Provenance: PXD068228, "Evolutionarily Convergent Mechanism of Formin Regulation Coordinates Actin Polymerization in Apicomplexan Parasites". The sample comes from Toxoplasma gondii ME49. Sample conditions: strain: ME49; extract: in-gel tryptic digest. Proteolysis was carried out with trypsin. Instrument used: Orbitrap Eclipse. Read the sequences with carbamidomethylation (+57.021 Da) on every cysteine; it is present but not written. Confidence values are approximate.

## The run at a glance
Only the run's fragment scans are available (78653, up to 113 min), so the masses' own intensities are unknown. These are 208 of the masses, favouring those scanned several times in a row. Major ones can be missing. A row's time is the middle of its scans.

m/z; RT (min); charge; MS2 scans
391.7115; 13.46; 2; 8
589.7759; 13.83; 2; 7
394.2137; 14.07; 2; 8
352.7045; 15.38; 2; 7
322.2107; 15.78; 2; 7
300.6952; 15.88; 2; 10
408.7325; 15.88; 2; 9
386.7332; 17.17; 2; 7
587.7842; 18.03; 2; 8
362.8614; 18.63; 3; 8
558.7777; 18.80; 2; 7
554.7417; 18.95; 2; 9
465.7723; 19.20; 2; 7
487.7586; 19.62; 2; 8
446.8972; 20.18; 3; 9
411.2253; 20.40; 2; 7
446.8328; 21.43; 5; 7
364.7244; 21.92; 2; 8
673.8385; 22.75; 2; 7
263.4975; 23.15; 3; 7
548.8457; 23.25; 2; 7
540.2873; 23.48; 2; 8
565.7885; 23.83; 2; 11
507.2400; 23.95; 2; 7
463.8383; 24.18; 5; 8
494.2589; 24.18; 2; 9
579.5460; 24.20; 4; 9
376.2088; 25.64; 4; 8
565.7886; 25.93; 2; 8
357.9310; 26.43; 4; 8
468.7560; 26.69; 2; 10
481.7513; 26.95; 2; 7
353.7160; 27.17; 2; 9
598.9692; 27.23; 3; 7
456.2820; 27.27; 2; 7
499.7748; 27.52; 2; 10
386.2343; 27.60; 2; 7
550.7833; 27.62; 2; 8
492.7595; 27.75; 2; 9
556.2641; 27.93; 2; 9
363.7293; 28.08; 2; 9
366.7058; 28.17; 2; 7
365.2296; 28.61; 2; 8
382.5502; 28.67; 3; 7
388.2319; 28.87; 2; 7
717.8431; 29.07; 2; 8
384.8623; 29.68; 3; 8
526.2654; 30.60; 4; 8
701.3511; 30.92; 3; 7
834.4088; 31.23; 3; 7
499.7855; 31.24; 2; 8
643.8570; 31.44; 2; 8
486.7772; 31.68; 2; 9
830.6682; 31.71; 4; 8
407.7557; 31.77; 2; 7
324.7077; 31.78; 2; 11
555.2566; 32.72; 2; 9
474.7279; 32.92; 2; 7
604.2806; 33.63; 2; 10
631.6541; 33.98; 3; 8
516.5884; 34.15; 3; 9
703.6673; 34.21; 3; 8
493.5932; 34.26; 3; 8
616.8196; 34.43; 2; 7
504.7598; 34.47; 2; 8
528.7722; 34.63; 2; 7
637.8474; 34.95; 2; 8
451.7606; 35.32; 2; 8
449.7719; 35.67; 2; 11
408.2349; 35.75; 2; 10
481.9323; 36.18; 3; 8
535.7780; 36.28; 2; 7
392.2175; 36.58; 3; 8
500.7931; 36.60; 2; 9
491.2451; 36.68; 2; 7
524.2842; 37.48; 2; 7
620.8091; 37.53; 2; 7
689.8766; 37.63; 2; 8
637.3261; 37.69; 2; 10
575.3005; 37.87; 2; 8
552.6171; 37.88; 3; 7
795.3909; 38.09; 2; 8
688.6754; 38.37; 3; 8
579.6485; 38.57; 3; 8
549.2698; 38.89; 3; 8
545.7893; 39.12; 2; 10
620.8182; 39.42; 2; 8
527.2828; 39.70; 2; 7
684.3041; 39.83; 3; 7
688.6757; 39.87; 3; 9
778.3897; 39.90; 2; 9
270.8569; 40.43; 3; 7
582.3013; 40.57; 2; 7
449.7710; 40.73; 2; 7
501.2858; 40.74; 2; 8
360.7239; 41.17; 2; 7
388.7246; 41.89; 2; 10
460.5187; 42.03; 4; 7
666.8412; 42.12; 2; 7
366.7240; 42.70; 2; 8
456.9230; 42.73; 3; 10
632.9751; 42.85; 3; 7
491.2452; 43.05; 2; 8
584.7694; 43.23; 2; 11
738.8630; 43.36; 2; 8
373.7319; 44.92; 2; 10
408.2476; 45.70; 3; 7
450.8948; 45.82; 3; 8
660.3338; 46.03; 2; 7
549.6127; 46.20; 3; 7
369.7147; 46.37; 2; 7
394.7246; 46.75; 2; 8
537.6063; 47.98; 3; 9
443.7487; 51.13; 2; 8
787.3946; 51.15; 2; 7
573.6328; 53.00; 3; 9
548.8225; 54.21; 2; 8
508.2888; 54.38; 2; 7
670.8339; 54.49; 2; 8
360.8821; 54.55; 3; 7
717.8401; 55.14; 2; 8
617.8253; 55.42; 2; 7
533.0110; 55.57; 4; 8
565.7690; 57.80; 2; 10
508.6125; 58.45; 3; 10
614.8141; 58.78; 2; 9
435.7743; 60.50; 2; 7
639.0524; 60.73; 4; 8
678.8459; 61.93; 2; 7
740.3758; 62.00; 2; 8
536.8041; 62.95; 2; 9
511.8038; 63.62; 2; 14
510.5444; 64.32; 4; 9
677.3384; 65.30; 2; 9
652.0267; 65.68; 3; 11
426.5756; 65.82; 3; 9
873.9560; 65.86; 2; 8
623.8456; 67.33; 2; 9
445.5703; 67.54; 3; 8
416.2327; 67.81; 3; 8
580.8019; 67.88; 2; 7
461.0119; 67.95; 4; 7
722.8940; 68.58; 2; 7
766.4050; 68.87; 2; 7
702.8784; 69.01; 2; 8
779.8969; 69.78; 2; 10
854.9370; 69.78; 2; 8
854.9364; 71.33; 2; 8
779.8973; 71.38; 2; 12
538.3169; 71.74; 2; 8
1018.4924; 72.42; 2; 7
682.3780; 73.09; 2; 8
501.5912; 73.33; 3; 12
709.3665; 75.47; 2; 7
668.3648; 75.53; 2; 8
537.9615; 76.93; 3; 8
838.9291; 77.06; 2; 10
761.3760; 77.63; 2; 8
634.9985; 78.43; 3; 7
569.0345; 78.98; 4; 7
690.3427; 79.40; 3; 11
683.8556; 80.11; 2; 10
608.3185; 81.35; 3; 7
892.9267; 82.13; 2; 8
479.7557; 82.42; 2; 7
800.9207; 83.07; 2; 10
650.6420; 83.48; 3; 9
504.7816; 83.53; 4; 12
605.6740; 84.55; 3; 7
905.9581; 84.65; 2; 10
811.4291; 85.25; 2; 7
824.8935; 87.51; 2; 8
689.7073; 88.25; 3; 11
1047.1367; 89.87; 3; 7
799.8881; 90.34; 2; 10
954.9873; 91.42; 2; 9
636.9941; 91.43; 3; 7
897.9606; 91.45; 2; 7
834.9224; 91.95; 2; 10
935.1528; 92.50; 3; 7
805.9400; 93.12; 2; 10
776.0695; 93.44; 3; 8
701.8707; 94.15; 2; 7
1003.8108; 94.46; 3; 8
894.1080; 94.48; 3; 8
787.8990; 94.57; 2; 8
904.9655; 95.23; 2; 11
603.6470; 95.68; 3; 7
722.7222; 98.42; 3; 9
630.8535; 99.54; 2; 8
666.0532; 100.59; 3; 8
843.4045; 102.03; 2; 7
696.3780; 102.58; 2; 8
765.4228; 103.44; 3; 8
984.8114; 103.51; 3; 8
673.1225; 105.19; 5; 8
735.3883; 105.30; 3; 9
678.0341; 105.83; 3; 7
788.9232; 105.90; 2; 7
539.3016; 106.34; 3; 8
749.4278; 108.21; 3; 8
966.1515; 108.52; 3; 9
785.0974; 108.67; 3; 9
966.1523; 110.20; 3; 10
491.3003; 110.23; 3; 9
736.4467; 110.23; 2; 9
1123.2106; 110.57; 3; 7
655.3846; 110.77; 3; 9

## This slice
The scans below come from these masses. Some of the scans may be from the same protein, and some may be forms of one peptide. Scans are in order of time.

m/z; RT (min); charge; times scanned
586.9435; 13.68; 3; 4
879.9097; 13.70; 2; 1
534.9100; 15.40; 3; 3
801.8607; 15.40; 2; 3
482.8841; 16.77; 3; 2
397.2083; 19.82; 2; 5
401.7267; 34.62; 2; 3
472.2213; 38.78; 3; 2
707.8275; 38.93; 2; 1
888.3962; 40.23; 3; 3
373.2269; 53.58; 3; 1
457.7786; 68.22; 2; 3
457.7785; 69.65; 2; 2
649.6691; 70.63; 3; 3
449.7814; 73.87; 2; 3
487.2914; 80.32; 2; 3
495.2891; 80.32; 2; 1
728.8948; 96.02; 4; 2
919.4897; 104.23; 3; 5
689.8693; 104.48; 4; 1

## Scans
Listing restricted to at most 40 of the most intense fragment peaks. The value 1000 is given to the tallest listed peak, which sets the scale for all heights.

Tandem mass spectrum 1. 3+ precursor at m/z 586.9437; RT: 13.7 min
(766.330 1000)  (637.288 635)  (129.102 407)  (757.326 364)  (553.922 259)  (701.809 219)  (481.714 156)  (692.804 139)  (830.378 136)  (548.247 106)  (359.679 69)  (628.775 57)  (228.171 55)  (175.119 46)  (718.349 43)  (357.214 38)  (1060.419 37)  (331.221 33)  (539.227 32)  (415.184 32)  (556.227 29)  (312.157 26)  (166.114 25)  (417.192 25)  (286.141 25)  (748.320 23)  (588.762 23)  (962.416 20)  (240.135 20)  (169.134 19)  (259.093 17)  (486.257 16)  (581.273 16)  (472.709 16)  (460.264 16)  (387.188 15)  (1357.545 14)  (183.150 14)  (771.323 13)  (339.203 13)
Possible sequences:
- VKEEPVDEDEEERR, 0.99
Protein: rRNA pseudouridine synthase (TGME49_214210, A0A125YRK1)
Fragment matches: 166.11 y2 2+ | 175.12 y1 | 228.17 b2 | 259.09 int EE | 312.16 int PVD | 331.22 y2 | 339.20 b3-H2O | 357.21 b3 | 359.68 y5 2+ | 387.19 int KEE | 417.19 y6 2+ | 460.26 y3 | 472.71 y7-H2O 2+ | 481.71 y7 2+ | 486.26 b4 | 539.23 y8 2+ | 553.92 y13 3+ | 556.23 int PVDED | 581.27 parent-NH3 3+ | 588.76 y9 2+ | 628.78 y10-NH3 2+ | 637.29 y10 2+ | 692.80 y11-H2O 2+ | 701.81 y11 2+ | 718.35 y5 | 757.33 y12-H2O 2+ | 766.33 y12 2+ | 830.38 y13 2+ | 962.42 y7 | 1060.42 y8-NH3

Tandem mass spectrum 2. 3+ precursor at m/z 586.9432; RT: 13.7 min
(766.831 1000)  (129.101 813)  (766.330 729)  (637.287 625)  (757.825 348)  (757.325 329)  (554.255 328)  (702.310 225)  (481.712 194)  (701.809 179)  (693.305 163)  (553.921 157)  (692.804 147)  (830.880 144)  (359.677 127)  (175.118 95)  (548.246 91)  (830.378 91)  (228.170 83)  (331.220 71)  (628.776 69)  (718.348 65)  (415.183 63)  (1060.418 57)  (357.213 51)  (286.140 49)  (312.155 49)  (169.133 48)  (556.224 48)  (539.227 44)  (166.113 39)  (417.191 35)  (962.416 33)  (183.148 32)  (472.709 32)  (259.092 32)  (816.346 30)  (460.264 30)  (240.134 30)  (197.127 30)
Same precursor as scan 1 and at about the same time. The peaks in common include scan 1's y7, y7 2+, y8 2+, y10 2+, y11 2+, y12 2+, y13 2+ and y13 3+.
Possible sequences:
- VKEEPVDEDEEERR, 0.99
Protein: rRNA pseudouridine synthase (TGME49_214210, A0A125YRK1)
Fragment matches: 166.11 y2 2+ | 169.13 int PV-CO | 175.12 y1 | 197.13 int PV | 228.17 b2 | 259.09 int EE | 312.16 int PVD | 331.22 y2 | 357.21 b3 | 359.68 y5 2+ | 417.19 y6 2+ | 460.26 y3 | 472.71 y7-H2O 2+ | 481.71 y7 2+ | 539.23 y8 2+ | 553.92 y13 3+ | 556.22 int PVDED | 628.78 y10-NH3 2+ | 637.29 y10 2+ | 692.80 y11-H2O 2+ | 693.31 y11-H2O 2+ M+1 | 701.81 y11 2+ | 702.31 y11 2+ M+1 | 718.35 y5 | 757.33 y12-H2O 2+ | 757.83 y12-NH3 2+ | 766.33 y12 2+ | 766.83 y12 2+ M+1 | 816.35 y6-NH3 | 830.38 y13 2+ | 830.88 y13 2+ M+1 | 962.42 y7 | 1060.42 y8-NH3

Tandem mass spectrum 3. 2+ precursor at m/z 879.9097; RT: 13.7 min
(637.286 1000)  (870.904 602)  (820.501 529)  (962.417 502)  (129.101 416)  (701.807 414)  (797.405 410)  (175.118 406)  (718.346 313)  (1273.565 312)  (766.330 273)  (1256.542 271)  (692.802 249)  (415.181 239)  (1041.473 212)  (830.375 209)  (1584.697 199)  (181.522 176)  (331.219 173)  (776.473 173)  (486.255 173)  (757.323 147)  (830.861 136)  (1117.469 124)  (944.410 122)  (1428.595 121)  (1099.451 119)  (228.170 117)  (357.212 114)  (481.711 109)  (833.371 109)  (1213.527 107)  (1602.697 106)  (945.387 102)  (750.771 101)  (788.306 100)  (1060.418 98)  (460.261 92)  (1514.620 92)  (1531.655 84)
Same neutral mass as scan 2, at another charge and at about the same time. Shared peaks include scan 2's y3, y5, y7, y7 2+, y10 2+, y11 2+, y12 2+ and y13 2+.
Possible sequences:
- VKEEPVDEDEEERR, 0.99
Protein: rRNA pseudouridine synthase (TGME49_214210, A0A125YRK1)
Fragment matches: 175.12 y1 | 228.17 b2 | 331.22 y2 | 357.21 b3 | 460.26 y3 | 481.71 y7 2+ | 486.26 b4 | 637.29 y10 2+ | 692.80 y11-H2O 2+ | 701.81 y11 2+ | 718.35 y5 | 757.32 y12-H2O 2+ | 766.33 y12 2+ | 797.41 b7 | 830.38 y13 2+ | 833.37 y6 | 870.90 parent-H2O 2+ | 944.41 y7-H2O | 945.39 y7-NH3 | 962.42 y7 | 1041.47 b9 | 1060.42 y8-NH3 | 1256.54 y10-NH3 | 1273.57 y10 | 1428.60 b12 | 1514.62 y12-NH3 | 1531.66 y12 | 1584.70 b13

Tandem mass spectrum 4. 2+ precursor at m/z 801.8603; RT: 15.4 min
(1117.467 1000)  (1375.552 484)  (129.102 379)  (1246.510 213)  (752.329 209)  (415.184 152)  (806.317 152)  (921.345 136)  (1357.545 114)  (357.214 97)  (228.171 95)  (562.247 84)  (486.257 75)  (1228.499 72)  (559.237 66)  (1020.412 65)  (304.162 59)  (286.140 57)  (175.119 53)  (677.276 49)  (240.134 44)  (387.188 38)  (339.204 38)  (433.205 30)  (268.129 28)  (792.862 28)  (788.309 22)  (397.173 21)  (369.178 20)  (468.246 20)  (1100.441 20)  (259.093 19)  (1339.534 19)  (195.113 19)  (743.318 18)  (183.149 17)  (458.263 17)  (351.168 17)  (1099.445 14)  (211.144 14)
Relative to scan 3, the neutral mass is about 156.10 Da lighter. Shared peaks include that scan's b2, b3, b4 and y1. Shifted by that mass: that scan's y3 to 304.16 (y2 here), y5 to 562.25 (y4 here), y6 to 677.28 (y5 here), y7 to 806.32 (y6 here), y10 to 1117.47 (y9 here).
Possible sequences:
- VKEEPVDEDEEER, 0.99
Protein: rRNA pseudouridine synthase (TGME49_214210, A0A125YRK1)
Fragment matches: 175.12 y1 | 211.14 b2-NH3 | 228.17 b2 | 259.09 int EE | 304.16 y2 | 339.20 b3-H2O | 357.21 b3 | 369.18 int KEE-H2O | 387.19 int KEE | 433.21 y3 | 458.26 a4 | 468.25 b4-H2O | 486.26 b4 | 559.24 y9 2+ | 562.25 y4 | 677.28 y5 | 743.32 y12-H2O 2+ | 752.33 y12 2+ | 788.31 y6-H2O | 792.86 parent-H2O 2+ | 806.32 y6 | 921.35 y7 | 1020.41 y8 | 1100.44 y9-NH3 | 1117.47 y9 | 1228.50 y10-H2O | 1246.51 y10 | 1357.55 y11-H2O | 1375.55 y11

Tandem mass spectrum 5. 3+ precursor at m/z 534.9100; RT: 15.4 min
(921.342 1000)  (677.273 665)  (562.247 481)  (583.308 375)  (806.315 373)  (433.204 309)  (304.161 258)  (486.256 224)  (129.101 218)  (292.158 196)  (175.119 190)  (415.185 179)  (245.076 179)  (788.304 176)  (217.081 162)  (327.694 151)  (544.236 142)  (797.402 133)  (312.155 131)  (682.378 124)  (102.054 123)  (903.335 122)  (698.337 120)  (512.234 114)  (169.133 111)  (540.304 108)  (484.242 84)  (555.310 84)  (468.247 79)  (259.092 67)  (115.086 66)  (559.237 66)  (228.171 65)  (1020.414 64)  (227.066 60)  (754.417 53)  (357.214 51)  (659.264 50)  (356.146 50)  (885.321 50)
The same neutral mass as scan 4, in a different charge state and at about the same time. Shared peaks include that scan's y2, y3, y4, y5, y6, y7, y8 and y9 2+.
Possible sequences:
- VKEEPVDEDEEER, 0.99
Protein: rRNA pseudouridine synthase (TGME49_214210, A0A125YRK1)
Fragment matches: 102.05 E immonium | 175.12 y1 | 217.08 int DE-CO | 227.07 int DE-H2O | 228.17 b2 | 245.08 int DE | 259.09 int EE | 292.16 b5 2+ | 304.16 y2 | 312.16 int PVD | 356.15 int EEP | 357.21 b3 | 433.20 y3 | 468.25 b4-H2O | 484.24 int KEEP | 486.26 b4 | 512.23 b9-H2O 2+ | 544.24 y4-H2O | 555.31 a5 | 559.24 y9 2+ | 562.25 y4 | 583.31 b5 | 659.26 y5-H2O | 677.27 y5 | 682.38 b6 | 788.30 y6-H2O | 797.40 b7 | 806.32 y6 | 903.34 y7-H2O | 921.34 y7 | 1020.41 y8

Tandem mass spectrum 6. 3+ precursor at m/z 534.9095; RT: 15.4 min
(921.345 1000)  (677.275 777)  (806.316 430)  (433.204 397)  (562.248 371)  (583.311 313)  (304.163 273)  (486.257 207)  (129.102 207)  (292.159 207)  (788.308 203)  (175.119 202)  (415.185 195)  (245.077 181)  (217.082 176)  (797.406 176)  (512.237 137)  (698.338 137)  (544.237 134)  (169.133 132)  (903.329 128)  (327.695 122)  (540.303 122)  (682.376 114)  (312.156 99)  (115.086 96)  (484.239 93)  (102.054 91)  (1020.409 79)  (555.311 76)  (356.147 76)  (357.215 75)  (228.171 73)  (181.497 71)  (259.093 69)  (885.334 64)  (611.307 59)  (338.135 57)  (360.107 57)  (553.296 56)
Same neutral mass as scan 4, at another charge and at about the same time. Shared peaks include that scan's y1, y2, y3, y4, y5, y6, y7 and y8.
Possible sequences:
- VKEEPVDEDEEER, 0.99
Protein: rRNA pseudouridine synthase (TGME49_214210, A0A125YRK1)
Fragment matches: 102.05 E immonium | 175.12 y1 | 217.08 int DE-CO | 228.17 b2 | 245.08 int DE | 259.09 int EE | 292.16 b5 2+ | 304.16 y2 | 312.16 int PVD | 338.14 int EEP-H2O | 356.15 int EEP | 357.22 b3 | 360.11 int DED | 433.20 y3 | 484.24 int KEEP | 486.26 b4 | 512.24 b9-H2O 2+ | 544.24 y4-H2O | 555.31 a5 | 562.25 y4 | 583.31 b5 | 677.28 y5 | 682.38 b6 | 788.31 y6-H2O | 797.41 b7 | 806.32 y6 | 903.33 y7-H2O | 921.35 y7 | 1020.41 y8

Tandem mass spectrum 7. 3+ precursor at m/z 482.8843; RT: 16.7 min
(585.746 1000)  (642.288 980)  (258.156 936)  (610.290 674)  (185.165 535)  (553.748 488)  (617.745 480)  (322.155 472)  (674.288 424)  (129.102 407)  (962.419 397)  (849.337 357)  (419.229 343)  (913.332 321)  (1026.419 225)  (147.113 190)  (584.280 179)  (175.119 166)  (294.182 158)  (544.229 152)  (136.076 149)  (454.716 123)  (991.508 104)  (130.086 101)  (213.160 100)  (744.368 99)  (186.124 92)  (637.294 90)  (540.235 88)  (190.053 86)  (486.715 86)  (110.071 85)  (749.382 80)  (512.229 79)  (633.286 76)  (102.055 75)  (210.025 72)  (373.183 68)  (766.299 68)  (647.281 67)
Possible sequences:
- VLM[Oxidation]DRDTYDM[Oxidation]R, 0.99
Protein: rRNA pseudouridine synthase (TGME49_214210, A0A125YRK1)
Fragment matches: 136.08 Y immonium | 175.12 y1 | 185.17 a2 | 213.16 b2 | 258.16 y2-CH4SO | 322.16 y2 | 373.18 y3-CH4SO | 454.72 y7-CH4SO 2+ | 486.72 y7 2+ | 512.23 y8-CH4SO 2+ | 544.23 y8 2+ | 585.75 y9-CH4SO 2+ | 617.75 y9 2+ | 637.29 y5-CH4SO | 642.29 y10-CH4SO 2+ | 674.29 y10 2+

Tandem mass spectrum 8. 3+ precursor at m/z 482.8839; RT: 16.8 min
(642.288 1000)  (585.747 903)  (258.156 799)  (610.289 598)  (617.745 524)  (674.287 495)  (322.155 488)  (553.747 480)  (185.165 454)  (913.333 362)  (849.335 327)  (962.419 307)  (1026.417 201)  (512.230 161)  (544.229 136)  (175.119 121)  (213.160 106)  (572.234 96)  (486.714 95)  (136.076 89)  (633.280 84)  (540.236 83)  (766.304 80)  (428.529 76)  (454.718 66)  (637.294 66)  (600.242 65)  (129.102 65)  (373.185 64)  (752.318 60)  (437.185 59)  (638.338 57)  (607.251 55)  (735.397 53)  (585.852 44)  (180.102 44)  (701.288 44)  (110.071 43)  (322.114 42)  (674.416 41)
Same precursor as scan 7 and at about the same time. Recurring here: that scan's b2, y1, y2, y7 2+, y8 2+, y9 2+ and y10 2+.
Possible sequences:
- VLM[Oxidation]DRDTYDM[Oxidation]R, 0.99
Protein: rRNA pseudouridine synthase (TGME49_214210, A0A125YRK1)
Fragment matches: 136.08 Y immonium | 175.12 y1 | 185.17 a2 | 213.16 b2 | 258.16 y2-CH4SO | 322.16 y2 | 373.19 y3-CH4SO | 437.19 y3 | 454.72 y7-CH4SO 2+ | 486.71 y7 2+ | 512.23 y8-CH4SO 2+ | 544.23 y8 2+ | 585.75 y9-CH4SO 2+ | 600.24 y4 | 617.75 y9 2+ | 637.29 y5-CH4SO | 642.29 y10-CH4SO 2+ | 674.29 y10 2+ | 701.29 y5 | 752.32 y6-CH4SO

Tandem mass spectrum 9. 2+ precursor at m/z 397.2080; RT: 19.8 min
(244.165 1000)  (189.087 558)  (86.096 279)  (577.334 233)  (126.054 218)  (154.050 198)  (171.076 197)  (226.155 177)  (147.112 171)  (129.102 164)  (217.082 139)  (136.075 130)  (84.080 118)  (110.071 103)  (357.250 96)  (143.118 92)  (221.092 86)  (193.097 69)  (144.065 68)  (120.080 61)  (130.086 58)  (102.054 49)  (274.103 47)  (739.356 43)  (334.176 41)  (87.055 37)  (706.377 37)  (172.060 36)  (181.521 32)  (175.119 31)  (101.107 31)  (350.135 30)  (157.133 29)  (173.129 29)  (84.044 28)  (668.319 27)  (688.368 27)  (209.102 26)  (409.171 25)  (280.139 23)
Possible sequences:
- SEGYLPK, 0.99
Protein: rRNA pseudouridine synthase (TGME49_214210, A0A125YRK1)
Fragment matches: 84.04 E-H2O immonium | 84.08 K-NH3 immonium | 86.10 L/I immonium | 101.11 K immonium | 102.05 E immonium | 129.10 y1-H2O | 130.09 y1-NH3 | 136.08 Y immonium | 147.11 y1 | 189.09 a2 | 193.10 int GY-CO | 217.08 b2 | 221.09 int GY | 226.16 y2-H2O | 244.17 y2 | 274.10 b3 | 334.18 int GYL | 350.14 int EGY | 357.25 y3 | 577.33 y5 | 688.37 y6-H2O | 706.38 y6

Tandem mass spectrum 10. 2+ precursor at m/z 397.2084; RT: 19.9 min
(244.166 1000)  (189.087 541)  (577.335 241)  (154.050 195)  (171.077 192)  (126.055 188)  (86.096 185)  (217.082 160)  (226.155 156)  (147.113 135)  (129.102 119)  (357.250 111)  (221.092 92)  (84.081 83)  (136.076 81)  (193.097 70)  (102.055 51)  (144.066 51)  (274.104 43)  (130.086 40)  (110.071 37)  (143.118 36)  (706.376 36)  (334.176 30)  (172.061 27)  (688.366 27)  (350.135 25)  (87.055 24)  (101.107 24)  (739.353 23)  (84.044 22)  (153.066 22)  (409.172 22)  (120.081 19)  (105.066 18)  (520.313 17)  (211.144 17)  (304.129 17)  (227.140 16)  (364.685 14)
The same precursor as scan 9 and at about the same time. Shared peaks include scan 9's b2, b3, y1, y2, y3, y5 and y6.
Possible sequences:
- SEGYLPK, 0.99
Protein: rRNA pseudouridine synthase (TGME49_214210, A0A125YRK1)
Fragment matches: 84.04 E-H2O immonium | 84.08 K-NH3 immonium | 86.10 L/I immonium | 101.11 K immonium | 102.06 E immonium | 129.10 y1-H2O | 130.09 y1-NH3 | 136.08 Y immonium | 147.11 y1 | 189.09 a2 | 193.10 int GY-CO | 211.14 int LP | 217.08 b2 | 221.09 int GY | 226.16 y2-H2O | 227.14 y2-NH3 | 244.17 y2 | 274.10 b3 | 334.18 int GYL | 350.14 int EGY | 357.25 y3 | 520.31 y4 | 577.34 y5 | 688.37 y6-H2O | 706.38 y6

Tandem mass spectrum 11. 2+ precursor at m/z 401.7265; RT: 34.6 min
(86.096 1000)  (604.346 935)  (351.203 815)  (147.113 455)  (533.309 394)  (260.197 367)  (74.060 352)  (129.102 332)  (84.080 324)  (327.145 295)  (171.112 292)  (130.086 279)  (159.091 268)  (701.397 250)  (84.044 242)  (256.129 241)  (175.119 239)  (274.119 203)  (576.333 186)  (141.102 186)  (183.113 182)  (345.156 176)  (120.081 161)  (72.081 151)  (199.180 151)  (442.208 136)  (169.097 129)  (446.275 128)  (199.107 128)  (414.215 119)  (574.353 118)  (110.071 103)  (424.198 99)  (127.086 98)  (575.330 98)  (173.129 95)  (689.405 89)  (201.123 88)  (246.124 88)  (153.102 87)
Possible sequences:
- TPASWLK, 0.99
Protein: rRNA pseudouridine synthase (TGME49_214210, A0A125YRK1)
Fragment matches: 74.06 a1 | 84.08 K-NH3 immonium | 86.10 L/I immonium | 129.10 y1-H2O | 130.09 y1-NH3 | 141.10 int PA-CO | 147.11 y1 | 159.09 W immonium | 169.10 int PA | 171.11 a2 | 199.11 b2 | 246.12 int SW-CO | 256.13 int PAS | 260.20 y2 | 274.12 int SW | 327.15 int ASW-H2O | 345.16 int ASW | 351.20 y6 2+ | 442.21 int PASW | 446.28 y3 | 533.31 y4 | 604.35 y5 | 701.40 y6

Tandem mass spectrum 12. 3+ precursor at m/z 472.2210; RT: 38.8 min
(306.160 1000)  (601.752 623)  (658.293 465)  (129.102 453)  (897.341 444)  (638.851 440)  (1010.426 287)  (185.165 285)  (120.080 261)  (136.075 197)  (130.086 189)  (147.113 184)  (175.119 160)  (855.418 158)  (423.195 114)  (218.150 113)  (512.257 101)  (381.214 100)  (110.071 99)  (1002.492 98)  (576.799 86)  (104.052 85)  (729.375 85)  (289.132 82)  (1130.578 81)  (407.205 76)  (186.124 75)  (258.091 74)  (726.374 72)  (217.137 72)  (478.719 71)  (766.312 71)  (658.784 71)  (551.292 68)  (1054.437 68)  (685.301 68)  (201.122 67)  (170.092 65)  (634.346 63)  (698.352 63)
Compared with scan 8, this peptide measures about 31.99 Da lighter. The peaks in common include scan 8's y1. Shifted by that mass, divided by the ion's charge: that scan's y9 2+ to 601.75, y10 2+ to 658.29.
Possible sequences:
- VLMDRDTYDMR, 0.99
Protein: rRNA pseudouridine synthase (TGME49_214210, A0A125YRK1)
Fragment matches: 104.05 M immonium | 136.08 Y immonium | 175.12 y1 | 185.17 a2 | 289.13 y2-NH3 | 306.16 y2 | 407.21 b7-H2O 2+ | 478.72 y7 2+ | 601.75 y9 2+ | 658.29 y10 2+ | 685.30 y5 | 1054.44 y8-NH3

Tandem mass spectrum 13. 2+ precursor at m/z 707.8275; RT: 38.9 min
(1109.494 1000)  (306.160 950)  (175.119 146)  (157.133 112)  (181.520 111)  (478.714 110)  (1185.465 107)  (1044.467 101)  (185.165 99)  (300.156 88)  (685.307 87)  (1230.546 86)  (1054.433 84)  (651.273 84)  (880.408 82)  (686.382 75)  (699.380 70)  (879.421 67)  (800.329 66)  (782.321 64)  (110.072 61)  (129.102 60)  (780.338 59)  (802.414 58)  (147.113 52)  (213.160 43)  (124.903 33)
The same neutral mass as scan 12, at another charge and at about the same time. Shared peaks include that scan's y1, y2, y5 and y7 2+.
Possible sequences:
- VLMDRDTYDMR, 0.99
Protein: rRNA pseudouridine synthase (TGME49_214210, A0A125YRK1)
Fragment matches: 175.12 y1 | 185.17 a2 | 213.16 b2 | 306.16 y2 | 478.71 y7 2+ | 685.31 y5 | 782.32 y6-H2O | 800.33 y6 | 1054.43 y8-NH3 | 1109.49 b9 | 1185.47 y9-NH3

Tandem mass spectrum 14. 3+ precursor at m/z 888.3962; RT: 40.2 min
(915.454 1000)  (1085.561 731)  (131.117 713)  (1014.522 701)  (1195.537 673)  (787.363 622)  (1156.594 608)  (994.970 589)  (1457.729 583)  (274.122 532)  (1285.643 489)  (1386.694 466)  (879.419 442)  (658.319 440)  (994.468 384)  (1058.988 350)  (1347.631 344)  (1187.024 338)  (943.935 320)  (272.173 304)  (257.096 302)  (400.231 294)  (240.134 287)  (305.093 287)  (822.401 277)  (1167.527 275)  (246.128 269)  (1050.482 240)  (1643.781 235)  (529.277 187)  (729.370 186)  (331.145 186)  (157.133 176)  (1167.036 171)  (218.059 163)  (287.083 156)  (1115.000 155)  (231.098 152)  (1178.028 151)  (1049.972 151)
Possible sequences:
- LCGSEETENGEATEAAVKEEEQPR, 0.99
Protein: rRNA pseudouridine synthase (TGME49_214210, A0A125YRK1)
Fragment matches: 218.06 int CG | 231.10 int ET | 246.13 a2 | 272.17 y2 | 274.12 b2 | 287.08 int CGS-H2O | 305.09 int CGS | 331.15 b3 | 400.23 y3 | 529.28 y4 | 658.32 y5 | 729.37 y13 2+ | 787.36 y6 | 822.40 y15 2+ | 879.42 y16 2+ | 915.45 y7 | 943.94 y17 2+ | 994.47 y18 2+ | 994.97 y18 2+ M+1 | 1014.52 y8 | 1049.97 y19-H2O 2+ | 1050.48 y19-NH3 2+ | 1058.99 y19 2+ | 1085.56 y9 | 1115.00 y20-NH3 2+ | 1156.59 y10 | 1167.04 y21 2+ | 1187.02 y22-NH3 2+ | 1195.54 y22 2+ | 1285.64 y11 | 1386.69 y12 | 1457.73 y13 | 1643.78 y15

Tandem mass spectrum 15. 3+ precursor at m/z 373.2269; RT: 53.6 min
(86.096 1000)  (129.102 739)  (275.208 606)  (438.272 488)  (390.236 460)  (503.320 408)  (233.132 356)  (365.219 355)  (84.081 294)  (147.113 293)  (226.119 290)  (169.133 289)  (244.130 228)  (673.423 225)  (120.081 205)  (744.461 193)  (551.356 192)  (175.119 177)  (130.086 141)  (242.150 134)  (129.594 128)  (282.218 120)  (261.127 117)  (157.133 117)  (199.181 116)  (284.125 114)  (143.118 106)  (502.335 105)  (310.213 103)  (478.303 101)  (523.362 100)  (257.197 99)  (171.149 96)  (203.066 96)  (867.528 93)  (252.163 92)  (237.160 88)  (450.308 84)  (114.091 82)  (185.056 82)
Possible sequences:
- M[Oxidation]ILAGLLDKK, 0.99
Protein: rRNA pseudouridine synthase (TGME49_214210, A0A125YRK1)
Fragment matches: 84.08 K-NH3 immonium | 86.10 L/I immonium | 129.10 y1-H2O | 129.59 y2-NH3 2+ | 130.09 y1-NH3 | 147.11 y1 | 233.13 a2 | 242.15 int LAG | 244.13 int DK | 252.16 y4 2+ | 257.20 y2-H2O | 261.13 b2 | 275.21 y2 | 310.21 b3-CH4SO | 390.24 y3 | 438.27 b5-CH4SO | 503.32 y4 | 551.36 b6-CH4SO | 673.42 y6 | 744.46 y7

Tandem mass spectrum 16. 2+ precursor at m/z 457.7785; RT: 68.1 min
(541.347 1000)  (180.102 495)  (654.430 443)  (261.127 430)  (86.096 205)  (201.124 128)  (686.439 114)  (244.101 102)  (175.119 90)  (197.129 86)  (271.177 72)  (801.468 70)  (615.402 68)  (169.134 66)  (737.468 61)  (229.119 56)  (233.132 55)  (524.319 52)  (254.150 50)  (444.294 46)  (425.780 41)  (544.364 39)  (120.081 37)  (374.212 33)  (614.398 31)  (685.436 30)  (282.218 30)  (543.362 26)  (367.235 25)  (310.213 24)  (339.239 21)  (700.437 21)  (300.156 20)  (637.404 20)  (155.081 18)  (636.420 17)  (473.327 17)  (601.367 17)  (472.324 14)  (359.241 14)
Possible sequences:
- LM[Oxidation]IPGVLR, 0.99
Protein: rRNA pseudouridine synthase (TGME49_214210, A0A125YRK1)
Fragment matches: 86.10 L/I immonium | 155.08 int PG | 175.12 y1 | 197.13 b2-CH4SO | 233.13 a2 | 254.15 int PGV | 261.13 b2 | 271.18 y5 2+ | 310.21 b3-CH4SO | 367.24 int IPGV | 374.21 b3 | 425.78 parent-CH4SO 2+ | 444.29 y4 | 524.32 y5-NH3 | 541.35 y5 | 637.40 y6-NH3 | 654.43 y6 | 737.47 y7-CH4SO | 801.47 y7
Likely also present: DLAAALIAR, 2+, precursor 457.28. Ions: 229.12 b2 | 300.16 b3 | 359.24 y3 | 472.32 y4 | 543.36 y5 | 614.40 y6 | 685.44 y7

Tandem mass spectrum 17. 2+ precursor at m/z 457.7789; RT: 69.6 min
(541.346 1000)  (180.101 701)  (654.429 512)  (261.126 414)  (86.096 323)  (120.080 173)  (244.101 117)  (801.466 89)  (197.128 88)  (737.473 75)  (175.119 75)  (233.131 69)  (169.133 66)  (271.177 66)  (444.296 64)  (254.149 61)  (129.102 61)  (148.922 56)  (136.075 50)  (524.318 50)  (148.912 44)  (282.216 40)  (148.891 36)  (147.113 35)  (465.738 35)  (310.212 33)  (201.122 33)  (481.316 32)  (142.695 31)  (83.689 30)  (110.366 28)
The same precursor as scan 16. The peaks in common include scan 16's b2, y1, y4, y5, y5 2+, y6 and y7.
Possible sequences:
- LM[Oxidation]IPGVLR, 0.99
Protein: rRNA pseudouridine synthase (TGME49_214210, A0A125YRK1)
Fragment matches: 86.10 L/I immonium | 175.12 y1 | 197.13 b2-CH4SO | 233.13 a2 | 254.15 int PGV | 261.13 b2 | 271.18 y5 2+ | 310.21 b3-CH4SO | 444.30 y4 | 524.32 y5-NH3 | 541.35 y5 | 654.43 y6 | 801.47 y7

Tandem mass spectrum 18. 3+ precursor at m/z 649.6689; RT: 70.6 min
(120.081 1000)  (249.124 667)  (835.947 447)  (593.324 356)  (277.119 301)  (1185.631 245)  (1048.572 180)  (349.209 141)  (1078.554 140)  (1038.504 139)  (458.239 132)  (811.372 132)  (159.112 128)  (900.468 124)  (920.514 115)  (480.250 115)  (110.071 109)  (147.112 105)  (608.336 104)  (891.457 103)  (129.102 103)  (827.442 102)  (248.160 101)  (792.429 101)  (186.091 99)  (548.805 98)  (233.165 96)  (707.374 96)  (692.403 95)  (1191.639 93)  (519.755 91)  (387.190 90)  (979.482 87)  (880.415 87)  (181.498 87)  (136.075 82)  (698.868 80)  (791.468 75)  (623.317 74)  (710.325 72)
Possible sequences:
- FESGIEVHQEVVLMTTK, 0.99
Protein: rRNA pseudouridine synthase (TGME49_214210, A0A125YRK1)
Fragment matches: 110.07 H immonium | 120.08 F immonium | 129.10 y1-H2O | 147.11 y1 | 248.16 y2 | 249.12 a2 | 277.12 b2 | 349.21 y3 | 387.19 int ESGI | 480.25 y4 | 692.40 y6 | 698.87 y12-NH3 2+ | 707.37 y12 2+ | 791.47 y7 | 792.43 y14 2+ | 835.95 y15 2+ | 891.46 y16-H2O 2+ | 900.47 y16 2+ | 920.51 y8 | 1048.57 y9 | 1185.63 y10

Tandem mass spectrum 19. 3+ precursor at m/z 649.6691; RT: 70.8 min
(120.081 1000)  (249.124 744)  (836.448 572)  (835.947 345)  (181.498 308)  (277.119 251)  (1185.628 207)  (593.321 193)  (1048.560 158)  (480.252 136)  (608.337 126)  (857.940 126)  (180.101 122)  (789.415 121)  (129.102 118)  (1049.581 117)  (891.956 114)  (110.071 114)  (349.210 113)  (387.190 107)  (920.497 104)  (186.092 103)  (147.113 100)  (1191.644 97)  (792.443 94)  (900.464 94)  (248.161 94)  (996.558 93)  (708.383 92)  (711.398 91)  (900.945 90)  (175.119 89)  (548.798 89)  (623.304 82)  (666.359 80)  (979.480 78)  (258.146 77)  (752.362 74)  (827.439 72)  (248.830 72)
Same precursor as scan 18 and at about the same time. The peaks in common include that scan's y2, y3, y4, y8, y9, y10, y15 2+ and y16 2+.
Possible sequences:
- FESGIEVHQEVVLMTTK, 0.99
Protein: rRNA pseudouridine synthase (TGME49_214210, A0A125YRK1)
Fragment matches: 110.07 H immonium | 120.08 F immonium | 129.10 y1-H2O | 147.11 y1 | 248.16 y2 | 249.12 a2 | 258.15 int SGI | 277.12 b2 | 349.21 y3 | 387.19 int ESGI | 480.25 y4 | 593.32 y5 | 827.44 y15-NH3 2+ | 835.95 y15 2+ | 836.45 y15 2+ M+1 | 891.96 b16-H2O 2+ | 900.46 y16 2+ | 900.95 b16 2+ | 920.50 y8 | 1048.56 y9 | 1185.63 y10

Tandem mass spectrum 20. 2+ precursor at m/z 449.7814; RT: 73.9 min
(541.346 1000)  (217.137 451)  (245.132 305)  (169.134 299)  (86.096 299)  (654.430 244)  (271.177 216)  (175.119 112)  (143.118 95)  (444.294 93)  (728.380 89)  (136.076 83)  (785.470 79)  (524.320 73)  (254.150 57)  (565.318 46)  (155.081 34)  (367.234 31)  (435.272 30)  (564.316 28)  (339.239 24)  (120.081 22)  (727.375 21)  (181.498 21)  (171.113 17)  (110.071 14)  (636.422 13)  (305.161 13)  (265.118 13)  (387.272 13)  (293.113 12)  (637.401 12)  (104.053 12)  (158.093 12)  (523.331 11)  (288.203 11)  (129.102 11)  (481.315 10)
Against scan 16, this peptide measures about 15.99 Da lighter. Shared peaks include scan 16's y1, y4, y5, y5 2+ and y6. Shifted by that mass: that scan's b2 to 245.13, y7 to 785.47.
Possible sequences:
- LMIPGVLR, 0.99
Protein: rRNA pseudouridine synthase (TGME49_214210, A0A125YRK1)
Fragment matches: 86.10 L/I immonium | 104.05 M immonium | 155.08 int PG | 158.09 y1-NH3 | 175.12 y1 | 217.14 a2 | 245.13 b2 | 254.15 int PGV | 271.18 y5 2+ | 288.20 y2 | 367.23 int IPGV | 387.27 y3 | 444.29 y4 | 524.32 y5-NH3 | 541.35 y5 | 637.40 y6-NH3 | 654.43 y6 | 785.47 y7

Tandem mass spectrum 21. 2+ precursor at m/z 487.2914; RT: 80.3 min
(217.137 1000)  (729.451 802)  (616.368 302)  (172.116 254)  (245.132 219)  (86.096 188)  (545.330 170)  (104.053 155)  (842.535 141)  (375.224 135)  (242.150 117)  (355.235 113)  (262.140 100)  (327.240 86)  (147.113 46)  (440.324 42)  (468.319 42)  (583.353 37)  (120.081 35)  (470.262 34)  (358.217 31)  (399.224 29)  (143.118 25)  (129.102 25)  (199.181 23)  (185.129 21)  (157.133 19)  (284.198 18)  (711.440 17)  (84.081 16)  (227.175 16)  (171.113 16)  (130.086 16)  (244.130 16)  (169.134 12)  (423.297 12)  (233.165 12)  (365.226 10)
Possible sequences:
- MILAGLLDK, 0.99
Protein: rRNA pseudouridine synthase (TGME49_214210, A0A125YRK1)
Fragment matches: 84.08 K-NH3 immonium | 86.10 L/I immonium | 104.05 M immonium | 129.10 y1-H2O | 130.09 y1-NH3 | 143.12 int GL-CO | 147.11 y1 | 157.13 int LA-CO | 171.11 int GL | 185.13 int LA | 199.18 int IL-CO | 217.14 a2 | 227.18 int IL | 242.15 int LAG | 244.13 y2-H2O | 245.13 b2 | 262.14 y2 | 284.20 int GLL | 355.24 int ILAG | 358.22 b3 | 365.23 y7 2+ | 375.22 y3 | 399.22 int GLLD | 545.33 y5 | 616.37 y6 | 711.44 y7-H2O | 729.45 y7 | 842.54 y8

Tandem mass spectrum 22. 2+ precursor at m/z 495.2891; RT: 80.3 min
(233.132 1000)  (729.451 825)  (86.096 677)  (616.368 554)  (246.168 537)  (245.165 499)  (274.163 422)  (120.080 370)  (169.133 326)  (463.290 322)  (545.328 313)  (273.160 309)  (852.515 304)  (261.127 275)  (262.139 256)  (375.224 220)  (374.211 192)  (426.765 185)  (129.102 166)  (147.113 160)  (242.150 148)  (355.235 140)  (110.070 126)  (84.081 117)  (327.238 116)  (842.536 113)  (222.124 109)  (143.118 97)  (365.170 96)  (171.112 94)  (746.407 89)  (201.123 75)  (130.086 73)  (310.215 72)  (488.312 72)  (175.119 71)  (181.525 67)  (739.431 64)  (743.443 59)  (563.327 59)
Compared with scan 21, the neutral mass is about 16.00 Da heavier. Recurring here: scan 21's y1, y2, y3, y5, y6, y7 and y8. Moved by the same mass: scan 21's b2 to 261.13, b3 to 374.21.
Possible sequences:
- M[Oxidation]ILAGLLDK, 0.99
Protein: rRNA pseudouridine synthase (TGME49_214210, A0A125YRK1)
Fragment matches: 84.08 K-NH3 immonium | 86.10 L/I immonium | 129.10 y1-H2O | 130.09 y1-NH3 | 143.12 int GL-CO | 147.11 y1 | 171.11 int GL | 233.13 a2 | 242.15 int LAG | 261.13 b2 | 262.14 y2 | 310.22 b3-CH4SO | 355.24 int ILAG | 374.21 b3 | 375.22 y3 | 463.29 parent-CH4SO 2+ | 488.31 y4 | 545.33 y5 | 616.37 y6 | 729.45 y7 | 842.54 y8

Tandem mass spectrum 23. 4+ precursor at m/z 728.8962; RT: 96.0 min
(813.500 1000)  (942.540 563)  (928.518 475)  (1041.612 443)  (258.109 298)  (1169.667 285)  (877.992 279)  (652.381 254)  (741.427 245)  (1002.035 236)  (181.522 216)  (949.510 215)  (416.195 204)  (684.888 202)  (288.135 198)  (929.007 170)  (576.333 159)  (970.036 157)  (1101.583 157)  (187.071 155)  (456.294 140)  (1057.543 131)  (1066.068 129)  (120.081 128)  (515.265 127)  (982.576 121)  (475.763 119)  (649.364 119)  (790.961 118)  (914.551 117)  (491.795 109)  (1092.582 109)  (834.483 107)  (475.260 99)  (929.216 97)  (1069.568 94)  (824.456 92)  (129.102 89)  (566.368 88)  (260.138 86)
Possible sequences:
- GEAIALGVAQM[Oxidation]TSSVIATVDHGVVSTVKR, 0.99
Protein: rRNA pseudouridine synthase (TGME49_214210, A0A125YRK1)
Fragment matches: 187.07 b2 | 258.11 b3 | 491.80 y9 2+ | 649.36 y12 2+ | 684.89 y13 2+ | 741.43 y14 2+ | 790.96 y15 2+ | 824.46 y24 3+ | 834.48 y16 2+ | 877.99 y17 2+ | 928.52 y18 2+ | 970.04 y19-CH4SO 2+ | 982.58 y9 | 1002.04 y19 2+ | 1057.54 b11 | 1066.07 y20 2+ | 1092.58 y21-H2O 2+ | 1101.58 y21 2+
Likely also present: TWQVEPFIPALR, 2+, precursor 728.90. Ions: 288.14 b2 | 416.20 b3 | 456.29 y4 | 515.27 b4 | 813.50 y7 | 942.54 y8 | 1041.61 y9 | 1169.67 y10

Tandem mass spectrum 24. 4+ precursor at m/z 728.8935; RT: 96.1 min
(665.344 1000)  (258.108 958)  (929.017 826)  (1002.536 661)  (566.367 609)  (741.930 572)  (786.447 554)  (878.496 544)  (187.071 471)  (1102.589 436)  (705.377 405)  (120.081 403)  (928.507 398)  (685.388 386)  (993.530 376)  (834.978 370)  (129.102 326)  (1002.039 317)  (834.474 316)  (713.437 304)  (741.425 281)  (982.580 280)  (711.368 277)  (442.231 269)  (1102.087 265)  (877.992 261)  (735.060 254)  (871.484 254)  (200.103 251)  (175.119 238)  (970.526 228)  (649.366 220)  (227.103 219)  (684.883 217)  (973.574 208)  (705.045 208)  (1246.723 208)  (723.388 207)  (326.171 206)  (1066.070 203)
Same precursor as scan 23 and at about the same time. Recurring here: that scan's y12 2+, y13 2+, y14 2+, y16 2+, y17 2+, y18 2+, y19 2+ and y20 2+.
Possible sequences:
- GEAIALGVAQM[Oxidation]TSSVIATVDHGVVSTVKR, 0.90
Protein: rRNA pseudouridine synthase (TGME49_214210, A0A125YRK1)
Fragment matches: 175.12 y1 | 187.07 b2 | 258.11 b3 | 442.23 b5 | 649.37 y12 2+ | 684.88 y13 2+ | 741.43 y14 2+ | 834.47 y16 2+ | 834.98 y16 2+ M+1 | 877.99 y17 2+ | 878.50 y17 2+ M+1 | 928.51 y18 2+ | 929.02 y18 2+ M+1 | 982.58 y9 | 993.53 y19-NH3 2+ | 1002.04 y19 2+ | 1002.54 y19 2+ M+1 | 1066.07 y20 2+

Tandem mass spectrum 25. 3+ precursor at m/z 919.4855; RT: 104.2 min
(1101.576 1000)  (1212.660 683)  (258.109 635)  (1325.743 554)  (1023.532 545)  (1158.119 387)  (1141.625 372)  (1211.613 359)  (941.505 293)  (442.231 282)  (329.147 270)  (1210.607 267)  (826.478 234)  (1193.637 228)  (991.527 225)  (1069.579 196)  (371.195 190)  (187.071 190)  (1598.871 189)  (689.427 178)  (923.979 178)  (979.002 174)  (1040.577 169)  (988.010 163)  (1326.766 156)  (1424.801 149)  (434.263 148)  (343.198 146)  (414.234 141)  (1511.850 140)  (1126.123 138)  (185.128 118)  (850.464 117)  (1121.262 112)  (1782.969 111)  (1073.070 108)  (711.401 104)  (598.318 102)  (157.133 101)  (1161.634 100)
Compared with scan 24, the neutral mass is about 156.11 Da lighter. Shared peaks include scan 24's b2, b3 and b5. Shifted by that mass, divided by the ion's charge: that scan's y9 to 826.48 (y8 here), y18 2+ to 850.46 (y17 2+ here), y19 2+ to 923.98 (y18 2+ here), y20 2+ to 988.01 (y19 2+ here).
Possible sequences:
- GEAIALGVAQM[Oxidation]TSSVIATVDHGVVSTVK, 0.99
Protein: rRNA pseudouridine synthase (TGME49_214210, A0A125YRK1)
Fragment matches: 157.13 int AI-CO | 185.13 int AI | 187.07 b2 | 258.11 b3 | 343.20 a4 | 371.20 b4 | 414.23 a5 | 434.26 y4 | 442.23 b5 | 598.32 y12-NH3 2+ | 689.43 y7 | 711.40 b8 | 826.48 y8 | 850.46 y17 2+ | 923.98 y18 2+ | 941.51 y9 | 979.00 y19-H2O 2+ | 988.01 y19 2+ | 991.53 y20-CH4SO 2+ | 1023.53 y20 2+ | 1040.58 y10 | 1069.58 y22-CH4SO 2+ | 1073.07 y21 2+ | 1101.58 y22 2+ | 1126.12 y23-CH4SO 2+ | 1141.63 y11 | 1158.12 y23 2+ | 1161.63 y24-CH4SO 2+ | 1193.64 y24 2+ | 1212.66 y12 | 1325.74 y13 | 1424.80 y14 | 1511.85 y15 | 1598.87 y16 | 1782.97 y18-CH4SO

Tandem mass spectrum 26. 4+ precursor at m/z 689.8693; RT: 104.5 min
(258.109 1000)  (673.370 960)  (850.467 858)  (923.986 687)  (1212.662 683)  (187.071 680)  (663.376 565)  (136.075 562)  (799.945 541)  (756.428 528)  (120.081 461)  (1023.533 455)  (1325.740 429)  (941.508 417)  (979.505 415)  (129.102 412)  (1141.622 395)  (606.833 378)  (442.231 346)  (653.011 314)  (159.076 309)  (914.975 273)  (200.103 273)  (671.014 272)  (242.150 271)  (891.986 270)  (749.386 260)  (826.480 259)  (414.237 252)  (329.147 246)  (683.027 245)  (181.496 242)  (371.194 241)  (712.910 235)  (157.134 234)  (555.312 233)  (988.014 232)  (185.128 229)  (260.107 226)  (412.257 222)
Same neutral mass as scan 25, in a different charge state and at about the same time. Shared peaks include that scan's y9, y11, y12, y13, y17 2+, y18 2+, y19 2+ and y20 2+.
Possible sequences:
- GEAIALGVAQM[Oxidation]TSSVIATVDHGVVSTVK, 0.99
Protein: rRNA pseudouridine synthase (TGME49_214210, A0A125YRK1)
Fragment matches: 129.10 y1-H2O | 157.13 int AI-CO | 159.08 a2 | 185.13 int AI | 187.07 b2 | 200.10 int AQ | 242.15 int ALG | 258.11 b3 | 371.19 b4 | 414.24 a5 | 442.23 b5 | 555.31 b6 | 606.83 y12 2+ | 663.38 y13 2+ | 712.91 y14 2+ | 756.43 y15 2+ | 799.95 y16 2+ | 826.48 y8 | 850.47 y17 2+ | 891.99 y18-CH4SO 2+ | 914.98 y18-H2O 2+ | 923.99 y18 2+ | 941.51 y9 | 979.51 y19-NH3 2+ | 988.01 y19 2+ | 1023.53 y20 2+ | 1141.62 y11 | 1212.66 y12 | 1325.74 y13

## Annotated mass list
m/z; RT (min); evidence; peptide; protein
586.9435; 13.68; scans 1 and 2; VKEEPVDEDEEERR; rRNA pseudouridine synthase (A0A125YRK1)
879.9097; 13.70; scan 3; VKEEPVDEDEEERR; rRNA pseudouridine synthase (A0A125YRK1)
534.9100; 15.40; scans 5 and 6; VKEEPVDEDEEER; rRNA pseudouridine synthase (A0A125YRK1)
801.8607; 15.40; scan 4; VKEEPVDEDEEER; rRNA pseudouridine synthase (A0A125YRK1)
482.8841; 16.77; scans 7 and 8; VLM[Oxidation]DRDTYDM[Oxidation]R; rRNA pseudouridine synthase (A0A125YRK1)
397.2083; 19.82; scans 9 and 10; SEGYLPK; rRNA pseudouridine synthase (A0A125YRK1)
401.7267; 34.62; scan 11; TPASWLK; rRNA pseudouridine synthase (A0A125YRK1)
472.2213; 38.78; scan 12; VLMDRDTYDMR; rRNA pseudouridine synthase (A0A125YRK1)
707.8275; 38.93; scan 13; VLMDRDTYDMR; rRNA pseudouridine synthase (A0A125YRK1)
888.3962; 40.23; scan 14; LCGSEETENGEATEAAVKEEEQPR; rRNA pseudouridine synthase (A0A125YRK1)
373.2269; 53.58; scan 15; M[Oxidation]ILAGLLDKK; rRNA pseudouridine synthase (A0A125YRK1)
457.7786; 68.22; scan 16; LM[Oxidation]IPGVLR; rRNA pseudouridine synthase (A0A125YRK1)
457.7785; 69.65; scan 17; LM[Oxidation]IPGVLR; rRNA pseudouridine synthase (A0A125YRK1)
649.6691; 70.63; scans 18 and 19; FESGIEVHQEVVLMTTK; rRNA pseudouridine synthase (A0A125YRK1)
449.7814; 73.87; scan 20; LMIPGVLR; rRNA pseudouridine synthase (A0A125YRK1)
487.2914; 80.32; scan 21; MILAGLLDK; rRNA pseudouridine synthase (A0A125YRK1)
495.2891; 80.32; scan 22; M[Oxidation]ILAGLLDK; rRNA pseudouridine synthase (A0A125YRK1)
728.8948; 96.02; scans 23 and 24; GEAIALGVAQM[Oxidation]TSSVIATVDHGVVSTVKR; rRNA pseudouridine synthase (A0A125YRK1)
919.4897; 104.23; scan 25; GEAIALGVAQM[Oxidation]TSSVIATVDHGVVSTVK; rRNA pseudouridine synthase (A0A125YRK1)
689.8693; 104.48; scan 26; GEAIALGVAQM[Oxidation]TSSVIATVDHGVVSTVK; rRNA pseudouridine synthase (A0A125YRK1)

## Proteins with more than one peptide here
- Scans 1, 2, 3, 4, 5, 6, 7, 8, 9, 10, 11, 12, 13, 14, 15, 16, 17, 18, 19, 20, 21, 22, 23, 24, 25 and 26: 12 peptides of rRNA pseudouridine synthase (TGME49_214210, A0A125YRK1). These scans cover residues 307-371, 384-393 and 400-451 of its 505 residues.